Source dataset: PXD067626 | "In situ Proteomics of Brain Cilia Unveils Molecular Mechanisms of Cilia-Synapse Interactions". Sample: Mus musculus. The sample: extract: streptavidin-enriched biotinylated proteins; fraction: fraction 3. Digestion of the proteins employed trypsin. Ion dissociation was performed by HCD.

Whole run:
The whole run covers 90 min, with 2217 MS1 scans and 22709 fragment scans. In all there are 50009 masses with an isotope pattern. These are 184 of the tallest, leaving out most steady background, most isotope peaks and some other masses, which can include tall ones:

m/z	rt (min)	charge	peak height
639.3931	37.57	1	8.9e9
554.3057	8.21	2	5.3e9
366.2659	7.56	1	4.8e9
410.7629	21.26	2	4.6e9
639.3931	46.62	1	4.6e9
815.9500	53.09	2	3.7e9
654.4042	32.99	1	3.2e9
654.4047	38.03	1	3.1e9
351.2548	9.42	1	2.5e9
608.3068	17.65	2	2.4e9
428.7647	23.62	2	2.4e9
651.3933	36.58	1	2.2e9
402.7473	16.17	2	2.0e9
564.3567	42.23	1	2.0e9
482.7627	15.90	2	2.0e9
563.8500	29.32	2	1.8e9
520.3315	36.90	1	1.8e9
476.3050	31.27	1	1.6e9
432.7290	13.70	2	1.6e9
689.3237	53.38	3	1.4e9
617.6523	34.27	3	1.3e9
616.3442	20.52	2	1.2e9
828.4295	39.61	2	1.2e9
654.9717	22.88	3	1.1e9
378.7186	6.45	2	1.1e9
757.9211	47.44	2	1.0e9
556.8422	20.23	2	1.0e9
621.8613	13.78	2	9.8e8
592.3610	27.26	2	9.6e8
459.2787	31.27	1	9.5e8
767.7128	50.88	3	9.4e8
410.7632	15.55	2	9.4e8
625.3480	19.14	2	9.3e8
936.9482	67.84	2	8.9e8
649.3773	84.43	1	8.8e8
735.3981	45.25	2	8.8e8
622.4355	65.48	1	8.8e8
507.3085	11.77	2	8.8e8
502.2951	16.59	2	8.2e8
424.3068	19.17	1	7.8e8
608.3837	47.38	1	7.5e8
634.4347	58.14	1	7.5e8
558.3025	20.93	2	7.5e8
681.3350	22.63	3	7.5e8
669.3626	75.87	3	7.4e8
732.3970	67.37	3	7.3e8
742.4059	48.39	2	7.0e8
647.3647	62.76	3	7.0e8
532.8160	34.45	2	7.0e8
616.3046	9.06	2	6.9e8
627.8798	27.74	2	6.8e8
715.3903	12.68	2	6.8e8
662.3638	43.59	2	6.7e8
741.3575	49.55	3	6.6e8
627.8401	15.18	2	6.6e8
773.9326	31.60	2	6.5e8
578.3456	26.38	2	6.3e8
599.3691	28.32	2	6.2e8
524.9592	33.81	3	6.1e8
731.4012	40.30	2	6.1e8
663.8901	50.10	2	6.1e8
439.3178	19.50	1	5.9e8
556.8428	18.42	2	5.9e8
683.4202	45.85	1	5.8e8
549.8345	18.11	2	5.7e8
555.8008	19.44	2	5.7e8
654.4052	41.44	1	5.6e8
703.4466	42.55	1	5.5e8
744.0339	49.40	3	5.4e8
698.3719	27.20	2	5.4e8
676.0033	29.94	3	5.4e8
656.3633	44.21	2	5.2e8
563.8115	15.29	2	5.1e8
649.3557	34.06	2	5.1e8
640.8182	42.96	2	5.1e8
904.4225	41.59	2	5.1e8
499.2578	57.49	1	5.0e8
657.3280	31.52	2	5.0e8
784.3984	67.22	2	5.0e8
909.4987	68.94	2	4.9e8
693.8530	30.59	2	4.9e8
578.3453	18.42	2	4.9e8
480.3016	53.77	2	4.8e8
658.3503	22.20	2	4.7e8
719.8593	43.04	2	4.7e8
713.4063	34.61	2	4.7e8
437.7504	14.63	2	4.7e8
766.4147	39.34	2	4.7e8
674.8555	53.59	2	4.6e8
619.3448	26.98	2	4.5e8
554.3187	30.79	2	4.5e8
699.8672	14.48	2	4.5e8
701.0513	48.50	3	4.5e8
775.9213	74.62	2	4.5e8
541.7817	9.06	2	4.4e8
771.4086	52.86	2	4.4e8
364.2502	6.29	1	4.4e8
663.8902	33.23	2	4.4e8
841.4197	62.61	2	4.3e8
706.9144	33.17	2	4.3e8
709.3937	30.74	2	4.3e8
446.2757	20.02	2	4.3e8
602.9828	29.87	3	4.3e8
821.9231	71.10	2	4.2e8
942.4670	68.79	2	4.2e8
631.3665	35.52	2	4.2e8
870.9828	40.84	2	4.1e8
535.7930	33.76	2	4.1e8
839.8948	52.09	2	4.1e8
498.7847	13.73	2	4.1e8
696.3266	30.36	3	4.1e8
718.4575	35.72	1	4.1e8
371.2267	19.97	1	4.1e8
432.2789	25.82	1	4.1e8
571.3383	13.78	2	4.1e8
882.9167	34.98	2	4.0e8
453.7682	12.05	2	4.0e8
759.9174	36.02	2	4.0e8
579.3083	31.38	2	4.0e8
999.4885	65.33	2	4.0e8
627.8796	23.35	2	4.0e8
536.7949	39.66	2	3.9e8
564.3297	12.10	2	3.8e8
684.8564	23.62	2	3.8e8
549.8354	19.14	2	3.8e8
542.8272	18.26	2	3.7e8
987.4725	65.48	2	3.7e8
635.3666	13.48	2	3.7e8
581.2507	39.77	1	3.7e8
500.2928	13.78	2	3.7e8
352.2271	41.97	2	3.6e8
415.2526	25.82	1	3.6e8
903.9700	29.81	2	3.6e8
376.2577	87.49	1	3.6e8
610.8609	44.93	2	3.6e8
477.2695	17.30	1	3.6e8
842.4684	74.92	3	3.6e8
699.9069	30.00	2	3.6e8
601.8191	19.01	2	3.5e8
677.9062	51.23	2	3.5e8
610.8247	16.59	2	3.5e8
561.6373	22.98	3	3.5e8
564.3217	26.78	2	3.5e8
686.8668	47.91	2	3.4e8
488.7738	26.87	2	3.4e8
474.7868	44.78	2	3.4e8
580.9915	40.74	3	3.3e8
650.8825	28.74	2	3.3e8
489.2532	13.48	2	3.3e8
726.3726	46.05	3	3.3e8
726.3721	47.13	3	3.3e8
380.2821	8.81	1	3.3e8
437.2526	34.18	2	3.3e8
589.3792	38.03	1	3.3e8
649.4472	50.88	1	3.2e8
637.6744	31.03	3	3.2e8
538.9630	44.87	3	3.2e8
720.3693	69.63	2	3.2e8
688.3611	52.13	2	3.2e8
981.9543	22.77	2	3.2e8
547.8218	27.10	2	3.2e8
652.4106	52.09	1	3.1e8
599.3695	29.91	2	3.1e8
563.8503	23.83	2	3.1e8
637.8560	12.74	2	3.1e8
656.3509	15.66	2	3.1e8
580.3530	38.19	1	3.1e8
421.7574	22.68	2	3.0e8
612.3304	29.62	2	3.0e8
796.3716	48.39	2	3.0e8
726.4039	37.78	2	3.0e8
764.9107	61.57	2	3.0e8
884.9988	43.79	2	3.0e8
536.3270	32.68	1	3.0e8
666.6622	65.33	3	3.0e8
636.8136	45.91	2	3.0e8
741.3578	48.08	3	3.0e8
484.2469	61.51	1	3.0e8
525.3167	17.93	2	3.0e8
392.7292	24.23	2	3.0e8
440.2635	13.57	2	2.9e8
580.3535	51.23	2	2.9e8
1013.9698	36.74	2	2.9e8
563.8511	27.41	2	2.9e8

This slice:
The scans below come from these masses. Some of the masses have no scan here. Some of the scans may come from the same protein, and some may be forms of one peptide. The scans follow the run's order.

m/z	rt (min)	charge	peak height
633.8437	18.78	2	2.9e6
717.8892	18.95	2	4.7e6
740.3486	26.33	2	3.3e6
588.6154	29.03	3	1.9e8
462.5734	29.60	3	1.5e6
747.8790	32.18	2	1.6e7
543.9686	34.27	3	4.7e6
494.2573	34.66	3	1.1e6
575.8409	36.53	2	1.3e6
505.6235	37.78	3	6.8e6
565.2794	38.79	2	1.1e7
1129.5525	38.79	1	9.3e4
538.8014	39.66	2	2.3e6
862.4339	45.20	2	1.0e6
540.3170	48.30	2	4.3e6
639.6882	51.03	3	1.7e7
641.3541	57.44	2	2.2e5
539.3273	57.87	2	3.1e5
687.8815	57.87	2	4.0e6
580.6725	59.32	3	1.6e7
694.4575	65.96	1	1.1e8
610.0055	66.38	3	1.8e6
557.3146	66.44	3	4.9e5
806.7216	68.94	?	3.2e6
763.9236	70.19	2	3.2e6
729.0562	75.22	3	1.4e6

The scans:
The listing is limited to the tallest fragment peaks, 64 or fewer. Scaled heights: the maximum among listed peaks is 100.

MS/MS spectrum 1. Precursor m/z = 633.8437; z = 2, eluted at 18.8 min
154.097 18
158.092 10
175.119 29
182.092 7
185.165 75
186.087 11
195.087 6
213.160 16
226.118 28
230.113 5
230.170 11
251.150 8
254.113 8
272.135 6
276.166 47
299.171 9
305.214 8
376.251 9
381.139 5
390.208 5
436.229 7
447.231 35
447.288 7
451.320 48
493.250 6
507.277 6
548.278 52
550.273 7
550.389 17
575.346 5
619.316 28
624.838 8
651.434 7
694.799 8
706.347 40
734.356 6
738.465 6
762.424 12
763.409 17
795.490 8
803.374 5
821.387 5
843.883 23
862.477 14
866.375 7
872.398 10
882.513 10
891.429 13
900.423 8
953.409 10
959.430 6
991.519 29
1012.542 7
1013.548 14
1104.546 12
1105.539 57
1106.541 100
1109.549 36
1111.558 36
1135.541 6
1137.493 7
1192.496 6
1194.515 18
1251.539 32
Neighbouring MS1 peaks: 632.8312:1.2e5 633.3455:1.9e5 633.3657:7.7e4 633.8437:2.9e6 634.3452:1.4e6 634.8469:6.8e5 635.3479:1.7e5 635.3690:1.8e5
Ions assigned:
  175.12 y(1)
  276.17 y(2)
  891.43 y(8)
  376.25 b(1)
  447.29 b(2)
  575.35 b(3)
  763.41 b(5)
  862.48 b(6)
  991.52 b(7)
  158.09 y(1)-17
  803.37 y(7)-17
  624.84 parent-18^2
  305.21 whole tag
Leading candidate: [TMTpro]-AAQGMVETR
Estimated confidence: 0.99
Competing matches: none close
Source protein: Guanine nucleotide-binding protein subunit alpha-13 (Gna13, P27601)

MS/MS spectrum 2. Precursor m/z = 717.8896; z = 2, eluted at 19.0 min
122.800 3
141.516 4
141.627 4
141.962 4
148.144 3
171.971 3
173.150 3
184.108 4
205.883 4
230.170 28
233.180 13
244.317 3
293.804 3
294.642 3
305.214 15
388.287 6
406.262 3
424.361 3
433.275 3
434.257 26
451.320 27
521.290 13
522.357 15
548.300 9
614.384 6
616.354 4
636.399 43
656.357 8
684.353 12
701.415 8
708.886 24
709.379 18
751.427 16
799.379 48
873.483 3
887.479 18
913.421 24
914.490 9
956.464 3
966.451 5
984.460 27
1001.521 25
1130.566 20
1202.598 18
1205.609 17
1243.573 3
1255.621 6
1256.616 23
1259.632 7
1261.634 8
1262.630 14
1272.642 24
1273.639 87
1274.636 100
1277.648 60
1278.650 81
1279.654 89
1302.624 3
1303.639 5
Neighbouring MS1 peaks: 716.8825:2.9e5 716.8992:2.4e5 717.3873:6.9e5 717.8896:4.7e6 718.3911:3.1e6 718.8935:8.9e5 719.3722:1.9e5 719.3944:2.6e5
Ions assigned:
  451.32 y(1)
  522.36 y(2)
  636.40 y(3)
  751.43 y(4)
  914.49 y(5)
  1001.52 y(6)
  434.26 b(1)
  521.29 b(2)
  684.35 b(3)
  799.38 b(4)
  913.42 b(5)
  984.46 b(6)
  966.45 b(6)-18
  406.26 a(1)
  656.36 a(3)
  956.46 a(6)
  708.89 parent-18^2
  709.38 parent-17^2
  305.21 whole tag
Leading candidate: [TMTpro]-ESYDNAK[TMTpro]
Estimated confidence: 0.99
Competing matches: none close
Source protein: Attractin-like protein 1 (Atrnl1, Q6A051)

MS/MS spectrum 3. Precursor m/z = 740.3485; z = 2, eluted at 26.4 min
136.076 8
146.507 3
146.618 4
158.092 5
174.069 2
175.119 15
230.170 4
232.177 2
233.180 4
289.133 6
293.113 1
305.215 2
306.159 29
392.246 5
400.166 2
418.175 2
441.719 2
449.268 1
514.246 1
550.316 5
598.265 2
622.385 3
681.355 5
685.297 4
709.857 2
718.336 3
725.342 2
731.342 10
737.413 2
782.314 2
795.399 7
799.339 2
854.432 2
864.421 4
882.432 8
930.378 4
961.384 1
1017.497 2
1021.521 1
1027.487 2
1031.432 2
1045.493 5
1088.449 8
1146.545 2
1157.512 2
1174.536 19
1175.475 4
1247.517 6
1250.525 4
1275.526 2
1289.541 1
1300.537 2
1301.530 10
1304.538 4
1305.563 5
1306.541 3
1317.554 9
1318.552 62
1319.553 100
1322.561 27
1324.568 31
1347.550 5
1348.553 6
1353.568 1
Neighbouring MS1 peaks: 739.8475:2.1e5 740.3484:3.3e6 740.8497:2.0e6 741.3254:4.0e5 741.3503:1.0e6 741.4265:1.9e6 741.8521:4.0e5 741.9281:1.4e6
Ions assigned:
  175.12 y(1)
  306.16 y(2)
  598.27 y(4)
  685.30 y(5)
  799.34 y(6)
  930.38 y(7)
  1031.43 y(8)
  1088.45 y(9)
  392.25 b(1)
  449.27 b(2)
  550.32 b(3)
  681.36 b(4)
  795.40 b(5)
  882.43 b(6)
  1045.49 b(7)
  1174.54 b(8)
  158.09 y(1)-17
  289.13 y(2)-17
  418.18 y(3)-17
  782.31 y(6)-17
  864.42 b(6)-18
  1027.49 b(7)-18
  1157.51 b(8)-17
  854.43 a(6)
  1017.50 a(7)
  1146.55 a(8)
  731.34 parent-18^2
  136.08 Y immonium
  305.22 whole tag
Leading candidate: [TMTpro]-SGTMNSYEMR
Estimated confidence: 0.99
Competing matches: none close
Source protein: Calpain-2 catalytic subunit (Capn2, O08529)

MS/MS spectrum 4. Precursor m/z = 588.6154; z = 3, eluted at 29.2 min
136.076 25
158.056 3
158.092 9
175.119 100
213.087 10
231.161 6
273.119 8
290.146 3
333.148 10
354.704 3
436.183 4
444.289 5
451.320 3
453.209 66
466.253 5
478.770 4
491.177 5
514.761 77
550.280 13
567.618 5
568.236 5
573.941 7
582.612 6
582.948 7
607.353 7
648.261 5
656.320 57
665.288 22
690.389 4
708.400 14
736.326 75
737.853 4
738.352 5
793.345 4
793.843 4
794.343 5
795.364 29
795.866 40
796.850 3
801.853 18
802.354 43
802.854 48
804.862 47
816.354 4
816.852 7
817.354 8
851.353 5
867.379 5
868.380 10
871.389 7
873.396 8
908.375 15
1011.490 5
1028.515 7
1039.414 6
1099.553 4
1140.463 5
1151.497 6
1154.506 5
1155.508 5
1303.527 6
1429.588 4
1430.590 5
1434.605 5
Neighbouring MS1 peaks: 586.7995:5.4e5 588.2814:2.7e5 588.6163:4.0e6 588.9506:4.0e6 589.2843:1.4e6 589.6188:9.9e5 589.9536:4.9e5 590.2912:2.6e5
Ions assigned:
  175.12 y(1)
  290.15 y(2)
  453.21 y(3)
  568.24 y(4)
  665.29 y(5)
  333.15 y(5)^2
  736.33 y(6)
  851.35 y(7)
  908.38 y(8)
  1039.41 y(9)
  1140.46 y(10)
  1303.53 y(11)
  231.16 b(1)^2
  1028.52 b(6)
  514.76 b(6)^2
  1099.55 b(7)
  550.28 b(7)^2
  656.32 b(9)^2
  737.85 b(10)^2
  795.36 b(11)^2
  158.09 y(1)-17
  273.12 y(2)-17
  436.18 y(3)-17
  648.26 y(5)-17
  607.35 b(2)-17
  708.40 b(3)-17
  354.70 b(3)-17^2
  1011.49 b(6)-17
  582.61 parent-18^3
  213.09 internal PD
  491.18 internal PDYD
  136.08 Y immonium
  582.95 parent-18^3 13C
  738.35 b(10)^2 13C
  795.87 b(11)^2 13C
Leading candidate: [TMTpro]-RYTMGDAPDYDR
Estimated confidence: 0.99
Competing matches: none close
Source protein: Glutathione S-transferase Mu 4 (Gstm4, Q8R5I6)

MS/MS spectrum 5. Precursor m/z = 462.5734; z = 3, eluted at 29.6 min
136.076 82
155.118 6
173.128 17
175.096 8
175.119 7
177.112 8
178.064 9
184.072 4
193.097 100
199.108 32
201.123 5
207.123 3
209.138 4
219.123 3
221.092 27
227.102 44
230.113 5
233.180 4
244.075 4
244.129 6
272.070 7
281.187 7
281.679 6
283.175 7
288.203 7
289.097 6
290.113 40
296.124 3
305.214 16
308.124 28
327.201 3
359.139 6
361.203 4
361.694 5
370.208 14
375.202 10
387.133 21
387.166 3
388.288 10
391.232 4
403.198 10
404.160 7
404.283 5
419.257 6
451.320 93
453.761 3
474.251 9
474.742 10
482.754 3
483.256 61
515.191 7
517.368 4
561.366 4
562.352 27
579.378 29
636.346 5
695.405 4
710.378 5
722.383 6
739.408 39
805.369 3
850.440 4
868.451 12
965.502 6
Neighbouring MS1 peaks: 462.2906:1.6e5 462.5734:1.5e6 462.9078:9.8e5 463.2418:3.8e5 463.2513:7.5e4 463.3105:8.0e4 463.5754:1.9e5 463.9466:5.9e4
Ions assigned:
  451.32 y(1)
  579.38 y(2)
  739.41 y(3)
  370.21 y(3)^2
  868.45 y(4)
  965.50 y(5)
  483.26 y(5)^2
  221.09 b(2)
  308.12 b(3)
  561.37 y(2)-18
  562.35 y(2)-17
  281.68 y(2)-17^2
  722.38 y(3)-17
  361.69 y(3)-17^2
  850.44 y(4)-18
  474.25 y(5)-18^2
  474.74 y(5)-17^2
  290.11 b(3)-18
  403.20 b(4)-18
  193.10 a(2)
  173.13 internal SI-28
  199.11 internal PE-28
  201.12 internal SI
  227.10 internal PE
  289.10 internal C[Carbamidomethyl]Q
  387.13 internal PEC[Carbamidomethyl]
  515.19 internal PEC[Carbamidomethyl]Q
  136.08 Y immonium
  305.21 whole tag
Leading candidate: GYSIPEC[Carbamidomethyl]QK[TMTpro]
Estimated confidence: 0.99
Competing matches: none close
Source protein: Citrate synthase, mitochondrial (Cs, Q9CZU6)

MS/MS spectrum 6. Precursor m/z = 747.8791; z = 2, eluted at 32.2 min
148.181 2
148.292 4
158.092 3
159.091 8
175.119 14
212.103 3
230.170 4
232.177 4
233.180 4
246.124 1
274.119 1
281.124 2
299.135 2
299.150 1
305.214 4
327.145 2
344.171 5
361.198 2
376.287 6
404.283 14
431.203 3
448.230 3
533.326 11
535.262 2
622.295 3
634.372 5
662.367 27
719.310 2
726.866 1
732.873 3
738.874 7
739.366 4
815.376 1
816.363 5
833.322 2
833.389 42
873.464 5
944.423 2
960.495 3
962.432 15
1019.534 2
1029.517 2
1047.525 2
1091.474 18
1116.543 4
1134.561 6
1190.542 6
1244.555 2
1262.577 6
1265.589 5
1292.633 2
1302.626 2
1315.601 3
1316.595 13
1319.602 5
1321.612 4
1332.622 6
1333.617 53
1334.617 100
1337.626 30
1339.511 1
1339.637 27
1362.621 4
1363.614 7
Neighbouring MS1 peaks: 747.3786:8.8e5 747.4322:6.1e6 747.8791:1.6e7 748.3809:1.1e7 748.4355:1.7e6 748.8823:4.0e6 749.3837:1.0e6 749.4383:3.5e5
Ions assigned:
  175.12 y(1)
  361.20 y(2)
  448.23 y(3)
  535.26 y(4)
  622.30 y(5)
  833.39 y(7)
  962.43 y(8)
  1091.47 y(9)
  404.28 b(1)
  533.33 b(2)
  662.37 b(3)
  873.46 b(5)
  960.50 b(6)
  1047.53 b(7)
  1134.56 b(8)
  158.09 y(1)-17
  344.17 y(2)-17
  431.20 y(3)-17
  719.31 y(6)-17
  815.38 y(7)-18
  816.36 y(7)-17
  944.42 y(8)-18
  1029.52 b(7)-18
  1116.54 b(8)-18
  1302.63 b(9)-18
  376.29 a(1)
  634.37 a(3)
  1019.53 a(7)
  738.87 parent-18^2
  739.37 parent-17^2
  212.10 internal PN
  246.12 internal SW-28
  274.12 internal SW
  281.12 internal PNS-18
  299.14 internal PNS
  159.09 W immonium
  305.21 whole tag
Leading candidate: [TMTpro]-VEEPNSSSWR
Estimated confidence: 0.99
Competing matches: none close
Source protein: BAI1-associated protein 3 (Baiap3, Q80TT2)

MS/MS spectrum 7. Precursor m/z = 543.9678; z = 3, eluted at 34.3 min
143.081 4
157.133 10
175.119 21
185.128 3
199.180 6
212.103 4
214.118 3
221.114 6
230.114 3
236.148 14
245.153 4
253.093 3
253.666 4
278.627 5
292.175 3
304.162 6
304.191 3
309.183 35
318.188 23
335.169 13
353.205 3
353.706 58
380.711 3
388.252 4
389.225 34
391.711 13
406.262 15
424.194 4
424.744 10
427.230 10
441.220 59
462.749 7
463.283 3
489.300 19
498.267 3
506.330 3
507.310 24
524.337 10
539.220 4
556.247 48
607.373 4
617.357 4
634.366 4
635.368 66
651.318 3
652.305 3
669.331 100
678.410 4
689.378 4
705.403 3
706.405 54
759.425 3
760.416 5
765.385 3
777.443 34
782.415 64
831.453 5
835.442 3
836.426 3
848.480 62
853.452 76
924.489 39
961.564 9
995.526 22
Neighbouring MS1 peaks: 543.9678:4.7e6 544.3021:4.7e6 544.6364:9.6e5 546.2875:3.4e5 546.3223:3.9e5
Ions assigned:
  175.12 y(1)
  304.16 y(2)
  441.22 y(3)
  221.11 y(3)^2
  556.25 y(4)
  278.63 y(4)^2
  669.33 y(5)
  335.17 y(5)^2
  782.42 y(6)
  391.71 y(6)^2
  853.45 y(7)
  427.23 y(7)^2
  924.49 y(8)
  462.75 y(8)^2
  995.53 y(9)
  498.27 y(9)^2
  406.26 b(1)
  507.31 b(2)
  635.37 b(3)
  706.41 b(4)
  777.44 b(5)
  848.48 b(6)
  961.56 b(7)
  424.19 y(3)-17
  539.22 y(4)-17
  651.32 y(5)-18
  652.31 y(5)-17
  765.39 y(6)-17
  835.44 y(7)-18
  836.43 y(7)-17
  489.30 b(2)-18
  617.36 b(3)-18
  689.38 b(4)-17
  759.43 b(5)-18
  760.42 b(5)-17
  831.45 b(6)-17
  607.37 a(3)
  678.41 a(4)
  143.08 internal AA
  157.13 internal AI-28
  185.13 internal AI
  212.10 internal TQ-18
  214.12 internal AAA
  230.11 internal TQ
  253.09 internal DH
Leading candidate: [TMTpro]-TTQAAAIIDHER
Estimated confidence: 0.99
Competing matches: none close
Source protein: Serine/threonine-protein kinase MRCK alpha (Cdc42bpa, Q3UU96)

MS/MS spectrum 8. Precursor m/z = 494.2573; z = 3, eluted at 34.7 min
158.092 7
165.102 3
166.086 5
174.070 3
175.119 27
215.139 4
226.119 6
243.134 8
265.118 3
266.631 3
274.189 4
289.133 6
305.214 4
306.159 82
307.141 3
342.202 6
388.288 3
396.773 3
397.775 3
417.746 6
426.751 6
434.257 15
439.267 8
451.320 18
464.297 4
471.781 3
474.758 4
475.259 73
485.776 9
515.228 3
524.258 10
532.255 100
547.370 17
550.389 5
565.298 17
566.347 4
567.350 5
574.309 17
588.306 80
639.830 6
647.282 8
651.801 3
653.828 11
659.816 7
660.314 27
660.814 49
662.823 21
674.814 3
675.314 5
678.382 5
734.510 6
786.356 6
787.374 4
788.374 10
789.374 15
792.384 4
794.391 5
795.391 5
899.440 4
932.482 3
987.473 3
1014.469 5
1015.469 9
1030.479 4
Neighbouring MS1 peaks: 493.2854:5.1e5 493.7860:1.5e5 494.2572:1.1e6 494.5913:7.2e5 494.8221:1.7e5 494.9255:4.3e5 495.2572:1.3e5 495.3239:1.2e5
Ions assigned:
  175.12 y(1)
  306.16 y(2)
  532.26 y(4)
  266.63 y(4)^2
  647.28 y(5)
  524.26 y(8)^2
  434.26 b(1)
  565.30 b(2)
  678.38 b(3)
  417.75 b(4)^2
  475.26 b(5)^2
  588.31 b(7)^2
  653.83 b(8)^2
  158.09 y(1)-17
  289.13 y(2)-17
  515.23 y(4)-17
  786.36 y(6)-17
  899.44 y(7)-17
  1030.48 y(8)-17
  932.48 b(5)-17
  305.21 whole tag
Leading candidate: [TMTpro]-EMLRDPEMR
Estimated confidence: 0.99
Competing matches: none close
Source protein: Serine/threonine-protein kinase MRCK alpha (Cdc42bpa, Q3UU96)

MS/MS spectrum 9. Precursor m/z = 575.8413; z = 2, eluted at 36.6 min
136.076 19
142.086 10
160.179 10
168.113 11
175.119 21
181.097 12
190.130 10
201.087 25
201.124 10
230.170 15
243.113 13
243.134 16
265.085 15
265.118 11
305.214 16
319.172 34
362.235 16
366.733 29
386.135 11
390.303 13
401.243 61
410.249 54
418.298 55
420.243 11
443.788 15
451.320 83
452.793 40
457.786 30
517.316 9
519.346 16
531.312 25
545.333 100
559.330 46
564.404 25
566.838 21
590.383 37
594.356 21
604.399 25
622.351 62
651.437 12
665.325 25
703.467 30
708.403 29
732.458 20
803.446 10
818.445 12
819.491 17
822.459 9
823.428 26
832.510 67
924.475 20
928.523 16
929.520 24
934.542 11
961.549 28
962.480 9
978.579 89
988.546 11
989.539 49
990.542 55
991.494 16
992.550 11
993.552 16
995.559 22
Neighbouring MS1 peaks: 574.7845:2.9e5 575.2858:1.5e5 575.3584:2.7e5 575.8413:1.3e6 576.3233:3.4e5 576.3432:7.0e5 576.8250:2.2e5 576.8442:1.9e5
Ions assigned:
  175.12 y(1)
  319.17 y(3)
  418.30 b(1)
  519.35 b(2)
  590.38 b(3)
  703.47 b(4)
  832.51 b(5)
  390.30 a(1)
  566.84 parent-18^2
  305.21 whole tag
Leading candidate: [TMTpro]-LTALEGSR
Estimated confidence: 0.95
Competing matches: none close
Source protein: LLGL scribble cell polarity complex component 2 (Llgl2, Q3TJ91)

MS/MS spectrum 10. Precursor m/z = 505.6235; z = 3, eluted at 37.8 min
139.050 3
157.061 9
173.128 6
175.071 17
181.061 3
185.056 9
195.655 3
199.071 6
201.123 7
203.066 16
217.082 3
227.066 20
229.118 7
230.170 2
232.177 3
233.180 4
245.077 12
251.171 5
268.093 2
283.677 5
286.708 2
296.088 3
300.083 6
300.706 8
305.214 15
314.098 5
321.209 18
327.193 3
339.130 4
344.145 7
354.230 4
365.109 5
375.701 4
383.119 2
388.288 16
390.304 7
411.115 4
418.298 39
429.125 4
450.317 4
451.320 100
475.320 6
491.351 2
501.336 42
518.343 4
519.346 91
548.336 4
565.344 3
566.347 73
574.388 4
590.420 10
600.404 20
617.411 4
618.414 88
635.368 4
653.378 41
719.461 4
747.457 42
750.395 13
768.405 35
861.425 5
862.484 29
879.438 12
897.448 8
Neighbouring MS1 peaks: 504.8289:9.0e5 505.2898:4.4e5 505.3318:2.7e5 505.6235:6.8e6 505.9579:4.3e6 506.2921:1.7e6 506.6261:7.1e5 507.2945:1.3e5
Ions assigned:
  451.32 y(1)
  566.35 y(2)
  283.68 y(2)^2
  653.38 y(3)
  327.19 y(3)^2
  768.41 y(4)
  897.45 y(5)
  418.30 b(1)
  519.35 b(2)
  618.41 b(3)
  747.46 b(4)
  862.48 b(5)
  548.34 y(2)-18
  635.37 y(3)-18
  750.40 y(4)-18
  375.70 y(4)-18^2
  879.44 y(5)-18
  501.34 b(2)-18
  600.40 b(3)-18
  390.30 a(1)
  491.35 a(2)
  590.42 a(3)
  719.46 a(4)
  173.13 internal TV-28
  175.07 internal DS-28
  185.06 internal DS-18
  201.12 internal TV
  203.07 internal DS
  217.08 internal ED-28
  227.07 internal ED-18
  229.12 internal VE
  245.08 internal ED
  344.15 internal VED
  305.21 whole tag
Leading candidate: [TMTpro]-ITVEDSDK[TMTpro]
Estimated confidence: 0.99
Competing matches: none close
Source protein: Mitochondrial disaggregase (Clpb, Q60649)

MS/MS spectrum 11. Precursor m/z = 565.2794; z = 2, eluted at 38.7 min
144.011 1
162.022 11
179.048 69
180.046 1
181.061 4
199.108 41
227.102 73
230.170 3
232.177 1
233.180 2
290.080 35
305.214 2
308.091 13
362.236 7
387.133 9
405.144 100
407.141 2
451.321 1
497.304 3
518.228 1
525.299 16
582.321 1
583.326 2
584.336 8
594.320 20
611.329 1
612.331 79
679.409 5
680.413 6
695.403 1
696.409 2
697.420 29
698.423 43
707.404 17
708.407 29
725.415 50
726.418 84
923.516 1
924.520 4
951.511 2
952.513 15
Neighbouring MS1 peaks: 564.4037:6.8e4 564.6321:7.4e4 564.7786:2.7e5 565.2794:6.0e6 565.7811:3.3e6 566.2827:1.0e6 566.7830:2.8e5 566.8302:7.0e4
Ions assigned:
  179.05 y(1)
  308.09 y(2)
  405.14 y(3)
  518.23 y(4)
  362.24 b(1)
  525.30 b(2)
  612.33 b(3)
  725.42 b(4)
  951.51 b(6)
  290.08 y(2)-18
  387.13 y(3)-18
  594.32 b(3)-18
  707.40 b(4)-18
  497.30 a(2)
  584.34 a(3)
  697.42 a(4)
  923.52 a(6)
  199.11 internal PE-28
  227.10 internal PE
  305.21 whole tag
Leading candidate: [TMTpro]-GYSIPEC[Carbamidomethyl]
Estimated confidence: 0.99
Competing matches: none close
Source protein: Citrate synthase, mitochondrial (Cs, Q9CZU6)

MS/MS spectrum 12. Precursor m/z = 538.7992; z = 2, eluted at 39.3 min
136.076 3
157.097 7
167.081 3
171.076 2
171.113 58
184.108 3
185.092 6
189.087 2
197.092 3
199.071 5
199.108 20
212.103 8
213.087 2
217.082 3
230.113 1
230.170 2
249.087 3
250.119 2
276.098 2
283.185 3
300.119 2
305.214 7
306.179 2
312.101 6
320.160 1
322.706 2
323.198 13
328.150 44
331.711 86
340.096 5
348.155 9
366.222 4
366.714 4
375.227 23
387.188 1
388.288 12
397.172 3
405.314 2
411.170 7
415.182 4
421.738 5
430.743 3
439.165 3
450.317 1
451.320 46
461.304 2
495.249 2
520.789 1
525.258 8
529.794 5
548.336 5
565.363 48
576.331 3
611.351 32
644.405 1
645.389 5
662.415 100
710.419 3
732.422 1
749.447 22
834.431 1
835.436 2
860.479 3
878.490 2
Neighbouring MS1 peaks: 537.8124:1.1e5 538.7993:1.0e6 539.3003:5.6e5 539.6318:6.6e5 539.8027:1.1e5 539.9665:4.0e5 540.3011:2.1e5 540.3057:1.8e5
Ions assigned: no ion series assigned
Leading candidate: unknown

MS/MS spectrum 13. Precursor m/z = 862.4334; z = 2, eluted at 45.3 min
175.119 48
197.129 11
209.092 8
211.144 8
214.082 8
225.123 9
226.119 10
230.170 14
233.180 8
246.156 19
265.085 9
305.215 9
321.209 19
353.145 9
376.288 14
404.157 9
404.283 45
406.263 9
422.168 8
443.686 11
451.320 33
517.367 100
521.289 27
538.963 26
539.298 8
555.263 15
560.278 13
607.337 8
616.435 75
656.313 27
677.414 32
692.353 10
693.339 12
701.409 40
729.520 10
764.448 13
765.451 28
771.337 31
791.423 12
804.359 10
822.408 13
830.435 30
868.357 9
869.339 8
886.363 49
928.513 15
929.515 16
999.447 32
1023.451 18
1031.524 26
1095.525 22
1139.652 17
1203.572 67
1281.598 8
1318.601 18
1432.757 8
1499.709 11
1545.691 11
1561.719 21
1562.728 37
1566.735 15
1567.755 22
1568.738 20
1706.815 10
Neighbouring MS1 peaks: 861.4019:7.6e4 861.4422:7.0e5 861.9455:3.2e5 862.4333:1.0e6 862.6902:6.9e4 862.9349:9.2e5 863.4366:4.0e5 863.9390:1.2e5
Ions assigned:
  175.12 y(1)
  701.41 y(5)
  1031.52 y(8)
  1203.57 y(10)
  1318.60 y(11)
  406.26 b(1)
  521.29 b(2)
  693.34 b(4)
  1023.45 b(7)
  305.22 whole tag
Leading candidate: [TMTpro]-TN[Deamidated]GDQSDQLVWR
Estimated confidence: 0.50
Competing matches: none of these, probability 0.50
Source protein: Copine-6 (Cpne6, Q9Z140), if the peptide is right

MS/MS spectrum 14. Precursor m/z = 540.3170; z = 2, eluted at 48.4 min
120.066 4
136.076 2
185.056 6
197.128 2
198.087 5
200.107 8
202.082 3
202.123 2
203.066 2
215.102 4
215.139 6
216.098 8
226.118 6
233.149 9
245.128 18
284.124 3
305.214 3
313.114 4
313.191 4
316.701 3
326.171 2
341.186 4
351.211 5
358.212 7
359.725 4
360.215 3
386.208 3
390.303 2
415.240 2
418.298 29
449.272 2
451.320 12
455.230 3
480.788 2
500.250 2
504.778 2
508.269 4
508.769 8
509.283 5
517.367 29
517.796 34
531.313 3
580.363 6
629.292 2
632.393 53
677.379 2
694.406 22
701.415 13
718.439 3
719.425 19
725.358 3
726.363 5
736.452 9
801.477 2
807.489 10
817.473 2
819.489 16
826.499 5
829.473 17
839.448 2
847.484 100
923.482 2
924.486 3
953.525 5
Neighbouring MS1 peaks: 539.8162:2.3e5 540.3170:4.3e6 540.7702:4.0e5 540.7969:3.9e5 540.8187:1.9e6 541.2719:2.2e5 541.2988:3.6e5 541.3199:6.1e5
Ions assigned:
  120.07 y(1)
  233.15 y(2)
  418.30 b(1)
  517.37 b(2)
  632.39 b(3)
  719.43 b(4)
  847.48 b(5)
  215.14 y(2)-18
  701.42 b(4)-18
  829.47 b(5)-18
  390.30 a(1)
  819.49 a(5)
  531.31 parent-18^2
  185.06 internal DS-18
  198.09 internal SQ-18
  203.07 internal DS
  215.10 internal VD
  216.10 internal SQ
  305.21 whole tag
Leading candidate: [TMTpro]-LVDSQIT
Estimated confidence: 0.99
Competing matches: none close
Source protein: FAST kinase domain-containing protein 4 (Tbrg4, Q91YM4)

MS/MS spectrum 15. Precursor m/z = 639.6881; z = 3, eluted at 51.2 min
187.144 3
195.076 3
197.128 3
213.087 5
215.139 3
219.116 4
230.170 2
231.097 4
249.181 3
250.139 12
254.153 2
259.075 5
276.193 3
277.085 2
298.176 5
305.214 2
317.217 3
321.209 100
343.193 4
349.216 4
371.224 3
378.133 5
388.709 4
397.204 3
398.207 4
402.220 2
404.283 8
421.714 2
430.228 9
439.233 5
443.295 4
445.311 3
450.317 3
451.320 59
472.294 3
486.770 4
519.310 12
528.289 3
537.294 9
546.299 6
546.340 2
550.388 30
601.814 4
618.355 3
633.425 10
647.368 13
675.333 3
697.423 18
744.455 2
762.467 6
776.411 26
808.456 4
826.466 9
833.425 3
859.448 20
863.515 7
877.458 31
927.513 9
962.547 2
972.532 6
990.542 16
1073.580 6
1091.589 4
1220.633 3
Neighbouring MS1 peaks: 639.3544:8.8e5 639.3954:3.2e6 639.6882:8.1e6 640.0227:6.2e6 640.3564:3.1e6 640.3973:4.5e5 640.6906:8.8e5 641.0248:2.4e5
Ions assigned: no ion series assigned
Leading candidate: unassigned

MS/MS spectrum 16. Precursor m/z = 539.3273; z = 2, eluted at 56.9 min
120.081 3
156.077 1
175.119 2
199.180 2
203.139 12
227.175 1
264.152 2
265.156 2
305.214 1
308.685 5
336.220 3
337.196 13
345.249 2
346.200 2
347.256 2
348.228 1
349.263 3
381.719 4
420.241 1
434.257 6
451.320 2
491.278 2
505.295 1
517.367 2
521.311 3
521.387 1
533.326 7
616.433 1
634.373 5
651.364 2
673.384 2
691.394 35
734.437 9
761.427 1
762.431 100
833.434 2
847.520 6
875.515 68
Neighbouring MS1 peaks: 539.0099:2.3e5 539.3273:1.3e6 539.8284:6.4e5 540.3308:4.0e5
Ions assigned:
  203.14 y(2)
  434.26 b(1)
  533.33 b(2)
  634.37 b(3)
  691.39 b(4)
  762.43 b(5)
  875.52 b(6)
  673.38 b(4)-18
  734.44 a(5)
  847.52 a(6)
  199.18 internal LI-28
  227.18 internal LI
  305.21 whole tag
Leading candidate: [TMTpro]-EVTGALIA
Estimated confidence: 0.99
Competing matches: none close
Source protein: Nuclear pore complex protein Nup155 (Nup155, Q99P88)

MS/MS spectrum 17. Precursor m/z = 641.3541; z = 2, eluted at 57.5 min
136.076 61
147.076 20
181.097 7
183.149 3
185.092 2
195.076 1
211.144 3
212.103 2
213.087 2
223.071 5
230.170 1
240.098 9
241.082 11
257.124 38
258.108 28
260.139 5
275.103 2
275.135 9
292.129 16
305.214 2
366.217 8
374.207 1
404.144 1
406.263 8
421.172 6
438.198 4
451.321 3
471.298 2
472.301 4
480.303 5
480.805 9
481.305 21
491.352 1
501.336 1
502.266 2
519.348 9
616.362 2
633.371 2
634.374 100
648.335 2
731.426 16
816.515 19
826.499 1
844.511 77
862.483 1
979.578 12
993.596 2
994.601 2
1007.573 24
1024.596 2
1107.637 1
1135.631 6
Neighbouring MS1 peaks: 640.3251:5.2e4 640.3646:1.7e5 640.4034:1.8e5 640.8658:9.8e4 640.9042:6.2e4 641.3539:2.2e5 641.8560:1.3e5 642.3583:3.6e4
Ions assigned:
  147.08 y(1)
  275.14 y(2)
  438.20 y(3)
  648.34 y(5)
  406.26 b(1)
  519.35 b(2)
  634.37 b(3)
  731.43 b(4)
  844.51 b(5)
  1007.57 b(6)
  1135.63 b(7)
  257.12 y(2)-18
  258.11 y(2)-17
  421.17 y(3)-17
  501.34 b(2)-18
  616.36 b(3)-18
  826.50 b(5)-18
  491.35 a(2)
  816.52 a(5)
  979.58 a(6)
  1107.64 a(7)
  183.15 internal PL-28
  185.09 internal DP-28
  211.14 internal PL
  213.09 internal DP
  292.13 internal YQ
  374.21 internal PLY
  502.27 internal PLYQ
  136.08 Y immonium
  305.21 whole tag
Leading candidate: [TMTpro]-TLDPLYQQ
Estimated confidence: 0.99
Competing matches: none close
Source protein: Regulating synaptic membrane exocytosis protein 1 (Rims1, Q99NE5)

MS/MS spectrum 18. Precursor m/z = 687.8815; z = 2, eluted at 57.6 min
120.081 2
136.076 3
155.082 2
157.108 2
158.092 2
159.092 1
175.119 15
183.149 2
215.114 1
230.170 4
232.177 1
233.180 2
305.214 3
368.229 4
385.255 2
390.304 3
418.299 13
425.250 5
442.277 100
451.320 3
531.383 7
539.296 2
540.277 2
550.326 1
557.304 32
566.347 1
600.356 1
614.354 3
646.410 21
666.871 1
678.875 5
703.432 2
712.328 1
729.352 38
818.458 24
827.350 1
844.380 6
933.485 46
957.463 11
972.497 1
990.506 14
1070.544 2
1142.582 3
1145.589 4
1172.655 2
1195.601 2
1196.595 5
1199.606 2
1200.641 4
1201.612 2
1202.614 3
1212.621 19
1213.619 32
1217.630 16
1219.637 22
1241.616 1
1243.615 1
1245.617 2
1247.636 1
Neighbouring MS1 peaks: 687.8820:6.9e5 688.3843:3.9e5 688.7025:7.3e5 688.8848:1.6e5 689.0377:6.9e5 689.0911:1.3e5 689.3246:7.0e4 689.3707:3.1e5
Ions assigned:
  175.12 y(1)
  385.26 y(3)
  442.28 y(4)
  557.30 y(5)
  729.35 y(7)
  844.38 y(8)
  957.46 y(9)
  418.30 b(1)
  531.38 b(2)
  646.41 b(3)
  703.43 b(4)
  818.46 b(5)
  933.49 b(6)
  990.51 b(7)
  1200.64 b(9)
  157.11 y(1)-18
  158.09 y(1)-17
  368.23 y(3)-17
  425.25 y(4)-17
  539.30 y(5)-18
  540.28 y(5)-17
  712.33 y(7)-17
  827.35 y(8)-17
  972.50 b(7)-18
  390.30 a(1)
  1172.66 a(9)
  678.88 parent-18^2
  155.08 internal GP
  305.21 whole tag
Leading candidate: [TMTpro]-LLDGDDGPLR
Estimated confidence: 0.99
Competing matches: none close
Source protein: Copine-6 (Cpne6, Q9Z140)

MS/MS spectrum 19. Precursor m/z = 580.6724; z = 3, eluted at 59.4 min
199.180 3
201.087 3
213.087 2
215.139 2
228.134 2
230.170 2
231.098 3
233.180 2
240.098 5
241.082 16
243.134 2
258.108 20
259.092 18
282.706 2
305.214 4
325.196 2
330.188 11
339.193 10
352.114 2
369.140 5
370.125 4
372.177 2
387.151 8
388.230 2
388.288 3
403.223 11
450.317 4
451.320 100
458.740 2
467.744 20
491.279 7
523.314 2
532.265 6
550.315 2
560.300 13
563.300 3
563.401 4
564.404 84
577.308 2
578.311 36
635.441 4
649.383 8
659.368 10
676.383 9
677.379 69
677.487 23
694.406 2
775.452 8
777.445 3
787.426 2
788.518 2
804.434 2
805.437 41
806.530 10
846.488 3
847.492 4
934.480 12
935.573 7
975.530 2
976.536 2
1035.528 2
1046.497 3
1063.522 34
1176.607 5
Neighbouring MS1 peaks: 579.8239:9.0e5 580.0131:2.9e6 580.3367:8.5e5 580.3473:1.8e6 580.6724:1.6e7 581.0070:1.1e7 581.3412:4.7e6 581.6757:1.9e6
Ions assigned:
  451.32 y(1)
  564.40 y(2)
  282.71 y(2)^2
  677.49 y(3)
  806.53 y(4)
  935.57 y(5)
  491.28 b(2)
  578.31 b(3)
  677.38 b(4)
  805.44 b(5)
  934.48 b(6)
  1063.52 b(7)
  1176.61 b(8)
  788.52 y(4)-18
  523.31 y(6)-18^2
  560.30 b(3)-18
  659.37 b(4)-18
  787.43 b(5)-18
  1046.50 b(7)-17
  550.32 a(3)
  649.38 a(4)
  777.45 a(5)
  1035.53 a(7)
  215.14 internal EL-28
  228.13 internal VQ
  231.10 internal EE-28
  240.10 internal QE-18
  241.08 internal EE-18
  243.13 internal EL
  258.11 internal QE
  259.09 internal EE
  369.14 internal QEE-18
  372.18 internal EEL
  387.15 internal QEE
  305.21 whole tag
Leading candidate: [TMTpro]-GESVQEELLK[TMTpro]
Estimated confidence: 0.99
Competing matches: none close
Source protein: Cytoskeleton-associated protein 5 (Ckap5, A2AGT5)

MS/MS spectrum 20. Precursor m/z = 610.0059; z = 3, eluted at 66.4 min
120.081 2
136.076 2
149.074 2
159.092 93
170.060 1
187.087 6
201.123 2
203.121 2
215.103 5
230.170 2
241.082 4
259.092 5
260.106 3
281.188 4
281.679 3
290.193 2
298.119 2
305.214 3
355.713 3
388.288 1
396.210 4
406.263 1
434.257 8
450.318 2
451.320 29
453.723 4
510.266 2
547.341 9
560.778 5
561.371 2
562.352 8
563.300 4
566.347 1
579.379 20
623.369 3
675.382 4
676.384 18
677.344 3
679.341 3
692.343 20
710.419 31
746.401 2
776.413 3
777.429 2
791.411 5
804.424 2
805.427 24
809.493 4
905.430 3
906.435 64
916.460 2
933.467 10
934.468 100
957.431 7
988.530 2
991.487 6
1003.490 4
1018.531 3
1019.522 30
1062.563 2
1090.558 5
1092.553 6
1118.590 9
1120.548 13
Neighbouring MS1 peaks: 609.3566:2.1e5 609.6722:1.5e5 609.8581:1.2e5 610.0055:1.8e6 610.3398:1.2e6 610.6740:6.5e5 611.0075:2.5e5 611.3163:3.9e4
Ions assigned:
  451.32 y(1)
  579.38 y(2)
  290.19 y(2)^2
  710.42 y(3)
  355.71 y(3)^2
  809.49 y(4)
  434.26 b(1)
  563.30 b(2)
  692.34 b(3)
  791.41 b(4)
  906.44 b(5)
  1019.52 b(6)
  1118.59 b(7)
  561.37 y(2)-18
  562.35 y(2)-17
  281.68 y(2)-17^2
  406.26 a(1)
  305.21 whole tag
Leading candidate: [TMTpro]-EEEVDLVMQK[TMTpro]
Estimated confidence: 0.99
Competing matches: none close
Source protein: Serine/threonine-protein kinase MRCK alpha (Cdc42bpa, Q3UU96)

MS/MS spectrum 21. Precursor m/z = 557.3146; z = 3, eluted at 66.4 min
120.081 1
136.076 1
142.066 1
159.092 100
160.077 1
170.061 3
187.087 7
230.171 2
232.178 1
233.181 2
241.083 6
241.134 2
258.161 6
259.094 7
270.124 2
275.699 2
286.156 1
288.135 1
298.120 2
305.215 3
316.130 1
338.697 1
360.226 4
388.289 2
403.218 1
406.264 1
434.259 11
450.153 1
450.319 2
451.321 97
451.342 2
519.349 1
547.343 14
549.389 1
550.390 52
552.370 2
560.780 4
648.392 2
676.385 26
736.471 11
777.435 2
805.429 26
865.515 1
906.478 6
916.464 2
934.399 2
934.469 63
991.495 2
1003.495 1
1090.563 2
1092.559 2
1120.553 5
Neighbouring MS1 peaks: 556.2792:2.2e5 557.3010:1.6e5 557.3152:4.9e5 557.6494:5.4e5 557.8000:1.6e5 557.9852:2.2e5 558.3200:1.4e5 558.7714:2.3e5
Ions assigned:
  451.32 y(1)
  550.39 y(2)
  275.70 y(2)^2
  736.47 y(3)
  865.52 y(4)
  434.26 b(1)
  547.34 b(2)
  676.39 b(3)
  805.43 b(4)
  934.47 b(5)
  1120.55 b(6)
  360.23 y(3)-17^2
  916.46 b(5)-18
  406.26 a(1)
  519.35 a(2)
  648.39 a(3)
  777.44 a(4)
  906.48 a(5)
  1092.56 a(6)
  241.08 internal EE-18
  258.16 internal WV-28
  259.09 internal EE
  286.16 internal WV
  288.14 internal EW-28
  298.12 internal EW-18
  316.13 internal EW
  159.09 W immonium
  305.22 whole tag
Leading candidate: [TMTpro]-ELEEEWVK[TMTpro]
Estimated confidence: 0.99
Competing matches: none close
Source protein: Cytoskeleton-associated protein 5 (Ckap5, A2AGT5)

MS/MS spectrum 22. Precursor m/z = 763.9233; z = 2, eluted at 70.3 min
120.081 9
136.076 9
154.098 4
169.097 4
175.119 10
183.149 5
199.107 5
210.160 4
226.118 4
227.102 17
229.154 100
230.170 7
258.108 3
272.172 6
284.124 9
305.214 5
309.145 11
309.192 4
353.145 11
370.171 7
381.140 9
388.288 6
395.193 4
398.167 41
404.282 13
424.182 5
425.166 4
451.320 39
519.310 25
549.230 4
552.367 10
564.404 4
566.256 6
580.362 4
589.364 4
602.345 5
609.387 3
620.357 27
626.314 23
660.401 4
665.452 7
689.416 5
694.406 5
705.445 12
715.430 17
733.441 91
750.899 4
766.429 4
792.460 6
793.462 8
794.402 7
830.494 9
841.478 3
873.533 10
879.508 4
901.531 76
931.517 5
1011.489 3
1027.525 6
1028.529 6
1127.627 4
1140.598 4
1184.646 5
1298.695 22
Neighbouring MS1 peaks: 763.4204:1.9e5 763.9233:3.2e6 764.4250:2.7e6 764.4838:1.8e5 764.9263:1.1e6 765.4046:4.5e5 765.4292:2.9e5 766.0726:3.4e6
Ions assigned:
  229.15 y(2)
  626.31 y(6)
  794.40 y(8)
  404.28 b(1)
  519.31 b(2)
  620.36 b(3)
  733.44 b(4)
  830.49 b(5)
  901.53 b(6)
  1127.63 b(8)
  1184.65 b(9)
  1298.70 b(10)
  602.35 b(3)-18
  715.43 b(4)-18
  705.45 a(4)
  873.53 a(6)
  169.10 internal PA
  199.11 internal PE-28
  227.10 internal PE
  284.12 internal PEG
  395.19 internal PAPE
  398.17 internal PEGN
  566.26 internal PAPEGN
  305.21 whole tag
Leading candidate: [TMTpro]-VDTLPAPEGNPL
Estimated confidence: 0.99
Competing matches: none close
Source protein: Diacylglycerol kinase theta (Dgkq, Q6P5E8)

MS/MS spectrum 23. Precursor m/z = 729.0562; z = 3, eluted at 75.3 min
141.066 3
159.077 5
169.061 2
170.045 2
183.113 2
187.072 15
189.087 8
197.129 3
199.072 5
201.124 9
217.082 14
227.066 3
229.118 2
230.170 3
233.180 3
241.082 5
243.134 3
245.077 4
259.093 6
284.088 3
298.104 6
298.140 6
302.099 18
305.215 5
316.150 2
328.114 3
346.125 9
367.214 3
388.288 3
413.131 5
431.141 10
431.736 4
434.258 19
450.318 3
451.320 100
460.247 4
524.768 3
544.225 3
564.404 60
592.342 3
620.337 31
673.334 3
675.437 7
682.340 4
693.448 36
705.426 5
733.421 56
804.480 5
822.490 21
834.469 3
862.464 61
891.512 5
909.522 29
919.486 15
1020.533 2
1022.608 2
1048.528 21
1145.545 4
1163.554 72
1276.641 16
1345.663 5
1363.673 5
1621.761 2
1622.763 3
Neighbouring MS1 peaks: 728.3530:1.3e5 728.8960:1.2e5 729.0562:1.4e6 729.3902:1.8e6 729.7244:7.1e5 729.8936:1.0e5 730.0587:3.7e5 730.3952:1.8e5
Ions assigned:
  451.32 y(1)
  564.40 y(2)
  693.45 y(3)
  822.49 y(4)
  909.52 y(5)
  1022.61 y(6)
  434.26 b(1)
  620.34 b(2)
  733.42 b(3)
  862.46 b(4)
  919.49 b(5)
  1048.53 b(6)
  1163.55 b(7)
  1276.64 b(8)
  1363.67 b(9)
  1621.76 b(11)
  675.44 y(3)-18
  804.48 y(4)-18
  891.51 y(5)-18
  1145.55 b(7)-18
  1345.66 b(9)-18
  592.34 a(2)
  705.43 a(3)
  834.47 a(4)
  1020.53 a(6)
  159.08 internal EG-28
  169.06 internal EG-18
  183.11 internal LS-18
  187.07 internal EG
  189.09 internal SE-28
  199.07 internal SE-18
  201.12 internal LS
  217.08 internal SE
  227.07 internal ED-18
  229.12 internal DL
  241.08 internal EE-18
  243.13 internal LE
  245.08 internal ED
  259.09 internal EE
  284.09 internal GED-18
  298.14 internal DLS-18
  302.10 internal GED
  316.15 internal DLS
  328.11 internal SEE-18
  346.13 internal SEE
  431.14 internal EGED
  305.22 whole tag
  1622.76 b(11) 13C
Leading candidate: [TMTpro]-EWLEGEDLSEELK[TMTpro]
Estimated confidence: 0.99
Competing matches: none close
Source protein: Cytoskeleton-associated protein 5 (Ckap5, A2AGT5)

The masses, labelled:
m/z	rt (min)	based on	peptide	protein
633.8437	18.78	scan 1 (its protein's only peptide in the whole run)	[TMTpro]-AAQGMVETR	Gna13 (rests on one peptide)
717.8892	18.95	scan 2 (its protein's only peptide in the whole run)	[TMTpro]-ESYDNAK[TMTpro]	Atrnl1 (rests on one peptide)
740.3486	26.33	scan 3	[TMTpro]-SGTMNSYEMR	Capn2
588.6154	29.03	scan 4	[TMTpro]-RYTMGDAPDYDR	Gstm4
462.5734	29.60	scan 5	GYSIPEC[Carbamidomethyl]QK[TMTpro]	Cs
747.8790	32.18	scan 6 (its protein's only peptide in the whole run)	[TMTpro]-VEEPNSSSWR	Baiap3 (rests on one peptide)
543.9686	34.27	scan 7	[TMTpro]-TTQAAAIIDHER	Cdc42bpa
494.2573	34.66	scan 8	[TMTpro]-EMLRDPEMR	Cdc42bpa
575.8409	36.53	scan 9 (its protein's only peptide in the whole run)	[TMTpro]-LTALEGSR	Llgl2 (rests on one peptide)
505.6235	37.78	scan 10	[TMTpro]-ITVEDSDK[TMTpro]	Clpb
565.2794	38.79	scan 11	[TMTpro]-GYSIPEC[Carbamidomethyl]	Cs
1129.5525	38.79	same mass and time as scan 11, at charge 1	[TMTpro]-GYSIPEC[Carbamidomethyl]	Cs
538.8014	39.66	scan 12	unknown	-
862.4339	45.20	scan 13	[TMTpro]-TN[Deamidated]GDQSDQLVWR (uncertain)	Cpne6, if the peptide is right
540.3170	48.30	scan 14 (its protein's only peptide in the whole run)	[TMTpro]-LVDSQIT	Tbrg4 (rests on one peptide)
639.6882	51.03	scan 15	unknown	-
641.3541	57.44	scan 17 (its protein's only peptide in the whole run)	[TMTpro]-TLDPLYQQ	Rims1 (rests on one peptide)
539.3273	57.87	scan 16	[TMTpro]-EVTGALIA	Nup155
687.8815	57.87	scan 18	[TMTpro]-LLDGDDGPLR	Cpne6
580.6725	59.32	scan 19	[TMTpro]-GESVQEELLK[TMTpro]	Ckap5
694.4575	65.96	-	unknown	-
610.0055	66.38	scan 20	[TMTpro]-EEEVDLVMQK[TMTpro]	Cdc42bpa
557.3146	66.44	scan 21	[TMTpro]-ELEEEWVK[TMTpro]	Ckap5
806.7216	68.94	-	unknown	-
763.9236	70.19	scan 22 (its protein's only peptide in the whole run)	[TMTpro]-VDTLPAPEGNPL	Dgkq (rests on one peptide)
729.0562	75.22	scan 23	[TMTpro]-EWLEGEDLSEELK[TMTpro]	Ckap5

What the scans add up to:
- Scans 5 and 11: 2 peptides of Citrate synthase, mitochondrial (Cs, Q9CZU6). These scans cover residues 95-103 of its 464 residues.
- Scans 7, 8 and 20: 3 peptides of Serine/threonine-protein kinase MRCK alpha (Cdc42bpa, Q3UU96). These scans cover residues 604-613, 1216-1227 and 1546-1554 of its 1719 residues.
- Scans 19, 21 and 23: 3 peptides of Cytoskeleton-associated protein 5 (Ckap5, A2AGT5). These scans cover residues 122-131, 213-220 and 976-988 of its 2032 residues.